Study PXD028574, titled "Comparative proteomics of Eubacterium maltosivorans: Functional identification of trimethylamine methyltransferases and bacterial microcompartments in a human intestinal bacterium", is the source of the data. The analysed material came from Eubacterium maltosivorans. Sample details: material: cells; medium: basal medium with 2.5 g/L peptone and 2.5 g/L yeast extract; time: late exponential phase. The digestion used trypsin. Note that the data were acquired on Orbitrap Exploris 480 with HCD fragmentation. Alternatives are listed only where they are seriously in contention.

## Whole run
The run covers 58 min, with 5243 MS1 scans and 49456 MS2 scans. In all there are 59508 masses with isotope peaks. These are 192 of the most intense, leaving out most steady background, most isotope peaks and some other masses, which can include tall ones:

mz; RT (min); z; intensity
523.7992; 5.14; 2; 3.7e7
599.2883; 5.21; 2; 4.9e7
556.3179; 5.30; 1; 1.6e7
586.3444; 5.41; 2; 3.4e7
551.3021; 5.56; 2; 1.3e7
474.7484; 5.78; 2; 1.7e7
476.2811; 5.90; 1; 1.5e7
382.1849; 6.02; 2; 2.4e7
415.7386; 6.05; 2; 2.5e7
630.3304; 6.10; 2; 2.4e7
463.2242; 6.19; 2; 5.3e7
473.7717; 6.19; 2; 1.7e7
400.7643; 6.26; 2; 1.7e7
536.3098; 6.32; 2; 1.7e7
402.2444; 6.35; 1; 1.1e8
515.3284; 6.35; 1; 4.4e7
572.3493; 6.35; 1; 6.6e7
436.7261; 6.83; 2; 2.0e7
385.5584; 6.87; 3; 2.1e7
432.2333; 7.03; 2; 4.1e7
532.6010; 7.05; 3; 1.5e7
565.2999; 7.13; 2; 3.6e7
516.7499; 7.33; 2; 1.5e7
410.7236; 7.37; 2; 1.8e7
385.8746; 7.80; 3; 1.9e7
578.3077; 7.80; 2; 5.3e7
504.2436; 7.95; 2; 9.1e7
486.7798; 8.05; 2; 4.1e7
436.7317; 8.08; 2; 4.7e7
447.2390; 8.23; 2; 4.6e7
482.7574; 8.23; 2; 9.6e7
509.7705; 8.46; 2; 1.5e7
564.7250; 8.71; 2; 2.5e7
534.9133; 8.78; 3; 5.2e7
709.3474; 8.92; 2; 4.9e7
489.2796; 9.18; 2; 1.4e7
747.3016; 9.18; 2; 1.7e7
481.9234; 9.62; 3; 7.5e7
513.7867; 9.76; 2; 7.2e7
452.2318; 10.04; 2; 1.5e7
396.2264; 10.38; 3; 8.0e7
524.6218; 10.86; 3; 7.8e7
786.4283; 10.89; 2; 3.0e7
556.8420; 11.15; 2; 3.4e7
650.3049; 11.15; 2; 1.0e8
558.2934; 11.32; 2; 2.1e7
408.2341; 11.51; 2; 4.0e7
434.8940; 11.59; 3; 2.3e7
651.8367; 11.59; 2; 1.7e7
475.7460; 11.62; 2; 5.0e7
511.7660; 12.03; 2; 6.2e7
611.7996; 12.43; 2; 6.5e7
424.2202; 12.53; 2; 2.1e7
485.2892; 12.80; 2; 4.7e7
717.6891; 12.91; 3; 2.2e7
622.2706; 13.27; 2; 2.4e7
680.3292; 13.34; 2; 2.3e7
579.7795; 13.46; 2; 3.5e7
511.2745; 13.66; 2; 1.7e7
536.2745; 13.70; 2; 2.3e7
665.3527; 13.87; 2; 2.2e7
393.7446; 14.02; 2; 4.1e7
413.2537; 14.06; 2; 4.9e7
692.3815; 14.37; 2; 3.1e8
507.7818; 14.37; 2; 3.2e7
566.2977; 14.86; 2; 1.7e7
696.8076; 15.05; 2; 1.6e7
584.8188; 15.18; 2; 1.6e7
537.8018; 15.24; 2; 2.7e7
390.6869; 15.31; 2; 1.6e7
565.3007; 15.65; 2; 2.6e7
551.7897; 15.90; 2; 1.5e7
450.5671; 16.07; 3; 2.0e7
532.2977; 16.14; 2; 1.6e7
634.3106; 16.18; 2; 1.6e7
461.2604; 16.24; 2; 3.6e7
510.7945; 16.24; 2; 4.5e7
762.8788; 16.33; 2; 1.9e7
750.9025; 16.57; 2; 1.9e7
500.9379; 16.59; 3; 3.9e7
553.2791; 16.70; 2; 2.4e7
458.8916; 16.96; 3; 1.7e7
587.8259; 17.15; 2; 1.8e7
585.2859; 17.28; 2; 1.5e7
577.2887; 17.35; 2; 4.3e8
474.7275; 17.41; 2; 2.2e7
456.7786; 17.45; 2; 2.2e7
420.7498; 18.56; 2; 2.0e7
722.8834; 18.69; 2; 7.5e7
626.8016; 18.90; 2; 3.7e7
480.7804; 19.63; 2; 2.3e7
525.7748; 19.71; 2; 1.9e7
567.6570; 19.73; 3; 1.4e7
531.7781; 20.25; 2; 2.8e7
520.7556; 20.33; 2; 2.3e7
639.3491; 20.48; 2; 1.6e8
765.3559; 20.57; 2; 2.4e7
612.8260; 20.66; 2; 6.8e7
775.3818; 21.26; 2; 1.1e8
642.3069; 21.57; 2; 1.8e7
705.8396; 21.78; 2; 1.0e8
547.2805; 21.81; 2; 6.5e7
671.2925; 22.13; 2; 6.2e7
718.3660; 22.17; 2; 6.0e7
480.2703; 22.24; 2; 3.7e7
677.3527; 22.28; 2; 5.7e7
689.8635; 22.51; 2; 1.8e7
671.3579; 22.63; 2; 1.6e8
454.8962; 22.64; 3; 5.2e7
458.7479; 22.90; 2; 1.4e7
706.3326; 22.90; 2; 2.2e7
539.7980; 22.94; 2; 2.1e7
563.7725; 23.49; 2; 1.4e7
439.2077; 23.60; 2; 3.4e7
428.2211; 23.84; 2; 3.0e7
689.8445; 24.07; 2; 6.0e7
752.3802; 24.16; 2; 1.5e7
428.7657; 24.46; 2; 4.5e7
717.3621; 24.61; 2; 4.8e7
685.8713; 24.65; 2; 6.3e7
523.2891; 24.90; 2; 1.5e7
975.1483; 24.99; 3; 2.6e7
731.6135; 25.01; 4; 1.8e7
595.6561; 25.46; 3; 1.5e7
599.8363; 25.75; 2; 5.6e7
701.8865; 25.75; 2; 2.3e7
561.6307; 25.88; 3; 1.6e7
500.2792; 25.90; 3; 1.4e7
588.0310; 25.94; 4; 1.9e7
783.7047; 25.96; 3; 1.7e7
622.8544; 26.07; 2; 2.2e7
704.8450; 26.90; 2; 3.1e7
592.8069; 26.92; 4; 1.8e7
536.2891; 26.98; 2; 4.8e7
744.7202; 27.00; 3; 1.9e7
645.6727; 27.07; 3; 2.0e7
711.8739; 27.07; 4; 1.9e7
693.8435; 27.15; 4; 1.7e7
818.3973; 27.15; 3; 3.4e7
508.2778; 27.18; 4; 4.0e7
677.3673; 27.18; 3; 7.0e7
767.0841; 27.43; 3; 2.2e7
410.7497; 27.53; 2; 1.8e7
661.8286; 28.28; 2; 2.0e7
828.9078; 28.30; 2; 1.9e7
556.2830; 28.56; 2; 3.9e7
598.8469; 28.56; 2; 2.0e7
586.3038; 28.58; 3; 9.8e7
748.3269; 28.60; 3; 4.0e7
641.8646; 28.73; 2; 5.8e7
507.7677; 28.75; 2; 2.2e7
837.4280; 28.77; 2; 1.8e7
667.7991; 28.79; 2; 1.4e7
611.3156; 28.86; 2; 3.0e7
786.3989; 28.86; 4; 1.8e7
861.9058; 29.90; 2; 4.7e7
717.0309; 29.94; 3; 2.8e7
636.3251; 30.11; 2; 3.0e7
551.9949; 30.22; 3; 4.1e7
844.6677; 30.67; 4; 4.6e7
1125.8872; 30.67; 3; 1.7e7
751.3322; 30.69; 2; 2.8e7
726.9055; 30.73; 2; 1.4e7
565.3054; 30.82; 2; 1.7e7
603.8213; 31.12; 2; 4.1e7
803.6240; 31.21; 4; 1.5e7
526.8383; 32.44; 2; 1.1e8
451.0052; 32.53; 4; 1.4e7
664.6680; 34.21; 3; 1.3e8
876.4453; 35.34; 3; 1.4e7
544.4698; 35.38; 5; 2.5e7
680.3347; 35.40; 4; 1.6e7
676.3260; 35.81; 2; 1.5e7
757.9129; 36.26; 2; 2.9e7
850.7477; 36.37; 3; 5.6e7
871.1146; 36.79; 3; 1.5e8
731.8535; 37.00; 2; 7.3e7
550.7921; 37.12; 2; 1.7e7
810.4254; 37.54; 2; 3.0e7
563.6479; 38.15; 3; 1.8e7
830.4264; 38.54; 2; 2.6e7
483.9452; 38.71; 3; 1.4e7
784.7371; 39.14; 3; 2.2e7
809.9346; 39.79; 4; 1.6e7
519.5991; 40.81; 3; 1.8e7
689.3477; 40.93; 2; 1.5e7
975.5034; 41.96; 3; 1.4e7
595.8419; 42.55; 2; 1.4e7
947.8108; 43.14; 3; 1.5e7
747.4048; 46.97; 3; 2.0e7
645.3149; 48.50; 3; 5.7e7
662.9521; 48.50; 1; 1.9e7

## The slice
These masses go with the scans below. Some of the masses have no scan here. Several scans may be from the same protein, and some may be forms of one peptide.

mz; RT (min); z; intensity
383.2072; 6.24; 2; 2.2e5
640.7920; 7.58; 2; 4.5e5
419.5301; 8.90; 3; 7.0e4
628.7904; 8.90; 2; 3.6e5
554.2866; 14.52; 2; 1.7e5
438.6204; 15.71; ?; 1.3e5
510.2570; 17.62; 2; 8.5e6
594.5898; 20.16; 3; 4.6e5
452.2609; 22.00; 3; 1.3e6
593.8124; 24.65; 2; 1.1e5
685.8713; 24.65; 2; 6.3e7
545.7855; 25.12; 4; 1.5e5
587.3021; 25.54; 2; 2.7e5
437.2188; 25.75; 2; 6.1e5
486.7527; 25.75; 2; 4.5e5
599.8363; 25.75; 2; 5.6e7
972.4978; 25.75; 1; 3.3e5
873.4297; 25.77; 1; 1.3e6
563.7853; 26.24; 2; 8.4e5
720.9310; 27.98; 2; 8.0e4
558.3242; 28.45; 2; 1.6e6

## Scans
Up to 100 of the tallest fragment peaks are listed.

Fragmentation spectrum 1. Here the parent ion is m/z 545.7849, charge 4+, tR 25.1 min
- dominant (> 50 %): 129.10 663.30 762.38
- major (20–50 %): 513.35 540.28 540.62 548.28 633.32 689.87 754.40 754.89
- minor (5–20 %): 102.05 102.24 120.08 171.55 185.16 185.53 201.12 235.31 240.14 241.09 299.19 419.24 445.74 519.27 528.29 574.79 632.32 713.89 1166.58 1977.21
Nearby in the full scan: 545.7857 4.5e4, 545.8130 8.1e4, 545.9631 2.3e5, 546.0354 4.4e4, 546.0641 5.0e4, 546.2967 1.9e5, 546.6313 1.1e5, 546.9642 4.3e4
What each peak is: -
Rank 1: unassigned

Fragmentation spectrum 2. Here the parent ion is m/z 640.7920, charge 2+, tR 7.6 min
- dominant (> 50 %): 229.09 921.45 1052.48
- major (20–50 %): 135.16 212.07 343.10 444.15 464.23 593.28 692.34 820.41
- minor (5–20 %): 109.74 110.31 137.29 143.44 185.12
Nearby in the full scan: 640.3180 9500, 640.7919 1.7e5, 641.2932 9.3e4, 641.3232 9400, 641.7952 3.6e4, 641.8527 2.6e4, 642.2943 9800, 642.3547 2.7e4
What each peak is: y4 = 464.23 | y5 +E = 593.28 | y6 +V = 692.34 | y7 +Q = 820.41 | y8 +T = 921.45 | y9 +M = 1052.48 | b2 +NN = 229.09 | b2-NH3 = 212.07 | b3-NH3 = 343.10 | b4-NH3 = 444.15
Rank 1: NNMTQVETSEK (almost certain)
Source protein: adenosylhomocysteine nucleosidase (CPZ25_010860, A0A4V1GM25)

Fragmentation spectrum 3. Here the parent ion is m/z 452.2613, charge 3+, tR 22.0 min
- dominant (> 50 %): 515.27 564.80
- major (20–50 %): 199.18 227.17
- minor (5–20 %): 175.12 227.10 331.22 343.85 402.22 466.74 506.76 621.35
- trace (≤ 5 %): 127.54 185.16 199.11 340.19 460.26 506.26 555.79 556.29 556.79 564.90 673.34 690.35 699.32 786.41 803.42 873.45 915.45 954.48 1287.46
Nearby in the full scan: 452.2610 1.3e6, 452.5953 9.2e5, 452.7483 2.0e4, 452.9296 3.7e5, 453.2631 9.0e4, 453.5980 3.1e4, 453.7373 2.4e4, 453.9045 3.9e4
What each peak is: y1 +R = 175.12 | y2 +R = 331.22 | y3 +E = 460.26 | y5 +TE = 690.35 | y6++ +L = 402.22 | y7++ +E = 466.74 | y8++ +P = 515.27 | y8+++ = 343.85 | y9++ +V = 564.80 | y10++ +I = 621.35 | b2 +LI = 227.17 | y6-NH3 = 786.41 | y7-NH3 = 915.45 | y8-H2O++ = 506.26 | y8-NH3++ = 506.76 | y9-H2O++ = 555.79 | y9-NH3++ = 556.29 | a2 = 199.18 | int(PE-CO) = 199.11 | int(PE) = 227.10 | int(PEL) = 340.19 | int(PELTEE) = 699.32
Rank 1: LIVPELTEERR (almost certain)
Source protein: Ribosome-recycling factor (frr, A0A2A5TA57)

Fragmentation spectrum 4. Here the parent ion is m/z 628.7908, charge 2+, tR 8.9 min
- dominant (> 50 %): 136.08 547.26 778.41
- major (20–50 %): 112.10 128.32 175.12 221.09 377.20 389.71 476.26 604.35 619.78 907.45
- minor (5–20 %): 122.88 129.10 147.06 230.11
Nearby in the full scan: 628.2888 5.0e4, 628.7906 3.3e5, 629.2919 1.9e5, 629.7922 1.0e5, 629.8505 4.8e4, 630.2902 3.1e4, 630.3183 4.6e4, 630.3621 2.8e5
What each peak is: y1 +R = 175.12 | y3 +AM = 377.20 | y4 +V = 476.26 | y5 +K = 604.35 | y6 +C(+71.04) = 778.41 | y6++ = 389.71 | y7 +E = 907.45 | y9++ +GE = 547.26 | b2 +YG = 221.09 | precursor-H2O++ = 619.78 | imm(Y) = 136.08
Rank 1: YGEEC(+71.04)KVAMR (highly likely)
Source protein: Ribosome-recycling factor (frr, A0A2A5TA57)

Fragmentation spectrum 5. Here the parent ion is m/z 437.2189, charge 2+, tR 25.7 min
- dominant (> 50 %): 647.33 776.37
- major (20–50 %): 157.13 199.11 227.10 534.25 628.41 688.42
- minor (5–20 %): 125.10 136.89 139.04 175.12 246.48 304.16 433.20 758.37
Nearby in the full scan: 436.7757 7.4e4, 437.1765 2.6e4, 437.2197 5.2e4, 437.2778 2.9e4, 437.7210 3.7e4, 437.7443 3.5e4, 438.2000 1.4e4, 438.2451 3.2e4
What each peak is: y1 +R = 175.12 | y2 +E = 304.16 | y3 +E = 433.20 | y4 +T = 534.25 | y5 +L = 647.33 | y6 +E = 776.37 | b2 +PE = 227.10 | y6-H2O = 758.37 | a2 = 199.11
Rank 1: PELTEER (almost certain)
Source protein: Ribosome-recycling factor (frr, A0A2A5TA57)

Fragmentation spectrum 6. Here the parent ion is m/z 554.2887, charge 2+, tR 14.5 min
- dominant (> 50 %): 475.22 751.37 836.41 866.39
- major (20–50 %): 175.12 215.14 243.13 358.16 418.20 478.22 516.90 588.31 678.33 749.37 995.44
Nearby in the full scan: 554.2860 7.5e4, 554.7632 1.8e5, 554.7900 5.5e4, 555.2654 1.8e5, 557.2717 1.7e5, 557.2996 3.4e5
What each peak is: y1 +R = 175.12 | y4 +TDS = 478.22 | y6 +SL = 678.33 | y7 +A = 749.37 | y8 +S = 836.41
Rank 1: ASLSASLTDSR (highly likely)
Source protein: DUF2344 domain-containing protein (CPZ25_003245, A0A4P9C4W8)
Likely co-fragmented peptide: LEDYIGQDR, 2+, precursor 554.76. Ions: b2 = 243.13 | b3 = 358.16 | y3 = 418.20 | y4 = 475.22 | y5 = 588.31 | y6 = 751.37 | y8 = 995.44

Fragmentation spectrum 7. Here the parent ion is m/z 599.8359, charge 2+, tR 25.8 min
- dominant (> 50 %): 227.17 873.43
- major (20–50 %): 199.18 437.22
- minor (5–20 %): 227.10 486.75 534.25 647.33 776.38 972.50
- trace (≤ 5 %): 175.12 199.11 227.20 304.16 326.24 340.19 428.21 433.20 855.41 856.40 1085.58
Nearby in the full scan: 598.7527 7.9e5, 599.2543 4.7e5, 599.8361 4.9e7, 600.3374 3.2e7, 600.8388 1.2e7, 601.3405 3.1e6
Against scan 3, the neutral mass is about 156.10 Da lighter. The peaks in common include scan 3's b2 and y1. Moved by the same mass, divided by the ion's charge: scan 3's y3 to 304.16 (y2 here), y5 to 534.25 (y4 here), y8++ to 437.22 (y7++ here), y9++ to 486.75 (y8++ here).
What each peak is: y1 +R = 175.12 | y2 +E = 304.16 | y3 +E = 433.20 | y4 +T = 534.25 | y5 +L = 647.33 | y6 +E = 776.38 | y7 +P = 873.43 | y7++ = 437.22 | y8 +V = 972.50 | y8++ = 486.75 | y9 +I = 1085.58 | b2 +LI = 227.17 | b3 +V = 326.24 | y7-H2O = 855.41 | y7-NH3 = 856.40 | y7-H2O++ = 428.21 | a2 = 199.18 | int(PE-CO) = 199.11 | int(PE) = 227.10 | int(PEL) = 340.19
Rank 1: LIVPELTEER (almost certain)
Source protein: Ribosome-recycling factor (frr, A0A2A5TA57)

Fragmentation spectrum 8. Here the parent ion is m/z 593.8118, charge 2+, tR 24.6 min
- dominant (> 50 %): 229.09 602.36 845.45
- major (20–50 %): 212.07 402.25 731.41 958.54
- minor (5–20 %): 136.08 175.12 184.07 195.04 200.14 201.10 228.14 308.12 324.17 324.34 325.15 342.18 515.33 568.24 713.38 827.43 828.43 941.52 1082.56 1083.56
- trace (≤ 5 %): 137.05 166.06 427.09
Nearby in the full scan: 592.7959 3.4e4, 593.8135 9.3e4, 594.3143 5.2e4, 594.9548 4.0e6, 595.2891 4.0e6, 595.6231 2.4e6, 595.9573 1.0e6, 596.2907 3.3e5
What each peak is: y1 +R = 175.12 | y4 +GGL = 402.25 | y5 +L = 515.33 | y6 +S = 602.36 | y7 +E = 731.41 | y8 +N = 845.45 | y9 +L = 958.54 | b2 +NN = 229.09 | b3 +L = 342.18 | y7-H2O = 713.38 | y8-H2O = 827.43 | y8-NH3 = 828.43 | y9-NH3 = 941.52 | b2-NH3 = 212.07 | b3-H2O = 324.17 | b3-NH3 = 325.15 | a2 = 201.10 | int(NL-CO) = 200.14 | int(NL) = 228.14
Rank 1: NNLNESLGGLR (almost certain)
Source protein: Ribosome-recycling factor (frr, A0A2A5TA57)

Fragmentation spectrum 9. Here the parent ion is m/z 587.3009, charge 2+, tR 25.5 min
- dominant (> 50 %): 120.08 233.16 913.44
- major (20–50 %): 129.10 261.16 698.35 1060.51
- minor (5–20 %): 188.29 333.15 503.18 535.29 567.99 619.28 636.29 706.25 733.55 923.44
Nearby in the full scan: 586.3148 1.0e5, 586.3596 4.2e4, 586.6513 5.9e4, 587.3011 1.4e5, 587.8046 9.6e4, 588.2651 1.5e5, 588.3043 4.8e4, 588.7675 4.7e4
What each peak is: y5 = 535.29 | y6 +Y = 698.35 | y8 +SQ = 913.44 | y9 +F = 1060.51 | b2 +LF = 261.16 | y1-H2O = 129.10 | a2 = 233.16 | imm(F) = 120.08
Rank 1: LFSQYSLGMK (highly likely)
Source protein: ABC transporter ATP-binding protein (CPZ25_019670, A0A4P9CES2)

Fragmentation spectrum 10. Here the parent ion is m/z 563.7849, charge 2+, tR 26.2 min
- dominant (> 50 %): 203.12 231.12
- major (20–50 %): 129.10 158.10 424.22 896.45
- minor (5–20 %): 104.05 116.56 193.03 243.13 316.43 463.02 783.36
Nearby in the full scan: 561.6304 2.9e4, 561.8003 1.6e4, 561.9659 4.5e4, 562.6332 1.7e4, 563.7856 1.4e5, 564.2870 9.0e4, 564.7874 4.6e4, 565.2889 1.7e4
What each peak is: y3 +KNY = 424.22 | y6 +EMV = 783.36 | y7 +L = 896.45 | b2 +MV = 231.12 | a2 = 203.12 | int(LE) = 243.13 | imm(M) = 104.05
Rank 1: MVLEMVKNY (highly likely)
Source protein: adenosylhomocysteine nucleosidase (CPZ25_010860, A0A4V1GM25)

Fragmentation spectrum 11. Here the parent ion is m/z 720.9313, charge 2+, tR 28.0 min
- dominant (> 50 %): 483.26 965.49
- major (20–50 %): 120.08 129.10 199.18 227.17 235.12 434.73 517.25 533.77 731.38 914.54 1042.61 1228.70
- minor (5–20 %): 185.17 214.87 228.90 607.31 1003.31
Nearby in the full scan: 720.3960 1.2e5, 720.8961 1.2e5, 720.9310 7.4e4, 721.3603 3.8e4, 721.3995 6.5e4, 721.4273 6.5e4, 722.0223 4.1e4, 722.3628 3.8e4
What each peak is: y9 = 914.54 | y10 +Q = 1042.61 | y12 +SV = 1228.70 | a2 = 185.17
Rank 1: VLSVQNGTAVLALR (about even)
Source protein: DUF2344 domain-containing protein (CPZ25_003245, A0A4P9C4W8), if the peptide is right

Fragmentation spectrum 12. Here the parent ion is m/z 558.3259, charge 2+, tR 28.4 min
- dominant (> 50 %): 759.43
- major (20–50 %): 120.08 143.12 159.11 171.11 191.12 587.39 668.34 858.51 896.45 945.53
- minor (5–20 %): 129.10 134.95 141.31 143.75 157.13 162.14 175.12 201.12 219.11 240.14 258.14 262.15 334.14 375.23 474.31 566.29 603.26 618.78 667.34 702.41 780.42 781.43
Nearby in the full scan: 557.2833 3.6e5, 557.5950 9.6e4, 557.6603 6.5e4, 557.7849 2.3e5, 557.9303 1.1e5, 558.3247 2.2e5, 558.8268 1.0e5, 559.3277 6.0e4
What each peak is: y1 +R = 175.12 | y2 +S = 262.15 | y3 +I = 375.23 | y4 +V = 474.31 | y5 +I = 587.39 | y6 +D = 702.41 | y7 +G = 759.43 | y8 +V = 858.51 | y9 +S = 945.53 | b2 +GL = 171.11 | b3 +S = 258.14 | b3-H2O = 240.14 | a2 = 143.12 | int(LS) = 201.12
Rank 1: GLSVGDIVISR (almost certain)
Source protein: adenosylhomocysteine nucleosidase (CPZ25_010860, A0A4V1GM25)

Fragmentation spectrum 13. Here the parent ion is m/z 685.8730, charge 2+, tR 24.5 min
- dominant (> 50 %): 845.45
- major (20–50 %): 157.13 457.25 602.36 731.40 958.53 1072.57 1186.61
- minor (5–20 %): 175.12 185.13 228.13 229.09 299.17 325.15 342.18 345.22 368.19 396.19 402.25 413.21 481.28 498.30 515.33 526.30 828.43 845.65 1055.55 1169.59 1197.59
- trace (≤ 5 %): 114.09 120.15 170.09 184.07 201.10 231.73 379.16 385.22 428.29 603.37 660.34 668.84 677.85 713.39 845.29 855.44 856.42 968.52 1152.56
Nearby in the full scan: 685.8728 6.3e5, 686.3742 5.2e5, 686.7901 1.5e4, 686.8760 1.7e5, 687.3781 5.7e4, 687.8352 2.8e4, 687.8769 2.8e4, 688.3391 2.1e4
Relative to scan 8, the neutral mass is about 184.12 Da heavier. The two peak together, so the shorter may have broken off the longer in the ion source. Shared peaks include scan 8's y1, y4, y5, y6, y7, y8 and y9. Moved by the same mass: scan 8's b2 to 413.21 (b4 here), b3 to 526.30 (b5 here).
What each peak is: y1 +R = 175.12 | y3 +GL = 345.22 | y4 +G = 402.25 | y5 +L = 515.33 | y6 +S = 602.36 | y7 +E = 731.40 | y8 +N = 845.45 | y9 +L = 958.53 | y10 +N = 1072.57 | y11 +N = 1186.61 | b2 +AL = 185.13 | b3 +N = 299.17 | b4 +N = 413.21 | b5 +L = 526.30 | b8 +NES = 856.42 | y4-NH3 = 385.22 | y5-NH3 = 498.30 | y7-H2O = 713.39 | y8-NH3 = 828.43 | y10-NH3 = 1055.55 | y11-NH3 = 1169.59 | b4-NH3 = 396.19 | a2 = 157.13 | int(LN) = 228.13 | int(NN) = 229.09 | int(LNN) = 342.18
Rank 1: ALNNLNESLGGLR (almost certain)
Source protein: Ribosome-recycling factor (frr, A0A2A5TA57)

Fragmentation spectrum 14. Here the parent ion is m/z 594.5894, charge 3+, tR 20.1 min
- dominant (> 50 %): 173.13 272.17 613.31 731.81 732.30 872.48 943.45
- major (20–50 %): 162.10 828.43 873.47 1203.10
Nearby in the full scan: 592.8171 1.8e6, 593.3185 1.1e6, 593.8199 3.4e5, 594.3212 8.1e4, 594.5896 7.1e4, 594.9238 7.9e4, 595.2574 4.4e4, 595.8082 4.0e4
What each peak is: y2 +PR = 272.17 | y5 +FGH = 613.31 | y8 +GSA = 828.43 | y9 +D = 943.45 | y13-H2O++ = 731.81 | y13-NH3++ = 732.30
Rank 1: DSVQYDMDGSAFGHPR (highly likely)
Source protein: adenosylhomocysteine nucleosidase (CPZ25_010860, A0A4V1GM25)

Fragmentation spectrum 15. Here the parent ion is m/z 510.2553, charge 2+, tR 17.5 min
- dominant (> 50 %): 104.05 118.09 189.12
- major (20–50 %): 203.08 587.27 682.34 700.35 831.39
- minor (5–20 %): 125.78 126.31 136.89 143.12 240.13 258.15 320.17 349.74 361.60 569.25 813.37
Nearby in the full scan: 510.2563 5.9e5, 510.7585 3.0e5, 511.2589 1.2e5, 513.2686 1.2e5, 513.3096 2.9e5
What each peak is: y1 +V = 118.09 | y2 +A = 189.12 | y3 +M = 320.17 | b2 +EK = 258.15 | b5 +EAE = 587.27 | b6 +I = 700.35 | b7 +M = 831.39 | b2-H2O = 240.13 | b5-H2O = 569.25 | b6-H2O = 682.34 | b7-H2O = 813.37 | int(MA) = 203.08 | imm(M) = 104.05
Rank 1: EKEAEIMAV (almost certain)
Source protein: Ribosome-recycling factor (frr, A0A2A5TA57)

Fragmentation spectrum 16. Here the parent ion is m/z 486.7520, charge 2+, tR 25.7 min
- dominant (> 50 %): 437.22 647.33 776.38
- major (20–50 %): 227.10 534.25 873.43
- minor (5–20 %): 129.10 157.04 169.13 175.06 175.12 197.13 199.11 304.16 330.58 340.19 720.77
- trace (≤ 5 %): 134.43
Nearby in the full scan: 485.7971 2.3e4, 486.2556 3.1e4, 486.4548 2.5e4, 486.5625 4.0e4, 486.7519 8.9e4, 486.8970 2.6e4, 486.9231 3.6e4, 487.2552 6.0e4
Relative to scan 5, this peptide measures about 99.07 Da heavier. The two peak together, so the shorter may have broken off the longer in the ion source. Recurring here: scan 5's y1, y2, y4, y5 and y6.
What each peak is: y1 +R = 175.12 | y2 +E = 304.16 | y4 +TE = 534.25 | y5 +L = 647.33 | y6 +E = 776.38 | y7 +P = 873.43 | y7++ = 437.22 | b2 +VP = 197.13 | a2 = 169.13 | int(PE-CO) = 199.11 | int(PE) = 227.10 | int(PEL) = 340.19
Rank 1: VPELTEER (almost certain)
Source protein: Ribosome-recycling factor (frr, A0A2A5TA57)

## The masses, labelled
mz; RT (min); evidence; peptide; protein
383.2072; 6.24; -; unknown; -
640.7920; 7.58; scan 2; NNMTQVETSEK; adenosylhomocysteine nucleosidase (A0A4V1GM25)
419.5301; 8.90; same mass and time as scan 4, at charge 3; YGEEC(+71.04)KVAMR; frr
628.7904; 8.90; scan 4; YGEEC(+71.04)KVAMR; frr
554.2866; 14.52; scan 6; ASLSASLTDSR; DUF2344 domain-containing protein (A0A4P9C4W8)
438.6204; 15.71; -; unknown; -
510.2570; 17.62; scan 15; EKEAEIMAV; frr
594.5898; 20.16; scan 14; DSVQYDMDGSAFGHPR; adenosylhomocysteine nucleosidase (A0A4V1GM25)
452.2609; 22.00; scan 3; LIVPELTEERR; frr
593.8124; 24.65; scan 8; NNLNESLGGLR; frr
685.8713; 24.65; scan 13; ALNNLNESLGGLR; frr
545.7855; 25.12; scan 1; unknown; -
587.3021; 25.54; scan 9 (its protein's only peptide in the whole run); LFSQYSLGMK; ABC transporter ATP-binding protein (A0A4P9CES2) (rests on one peptide)
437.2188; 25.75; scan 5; PELTEER; frr
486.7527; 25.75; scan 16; VPELTEER; frr
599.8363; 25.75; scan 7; LIVPELTEER; frr
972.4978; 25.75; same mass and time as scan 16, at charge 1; VPELTEER; frr
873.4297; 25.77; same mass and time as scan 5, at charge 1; PELTEER; frr
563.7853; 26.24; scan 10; MVLEMVKNY; adenosylhomocysteine nucleosidase (A0A4V1GM25)
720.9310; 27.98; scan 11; VLSVQNGTAVLALR (uncertain); DUF2344 domain-containing protein (A0A4P9C4W8), if the peptide is right
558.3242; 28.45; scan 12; GLSVGDIVISR; adenosylhomocysteine nucleosidase (A0A4V1GM25)

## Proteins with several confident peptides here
- Scans 2, 10, 12 and 14: 4 peptides of adenosylhomocysteine nucleosidase (CPZ25_010860, A0A4V1GM25). These scans cover residues 17-27, 82-108 and 220-228 of its 228 residues.
- Scans 3, 4, 5, 7, 8, 13, 15 and 16: 8 peptides of Ribosome-recycling factor (frr, A0A2A5TA57). These scans cover residues 16-28, 100-110, 120-129 and 177-185 of its 185 residues.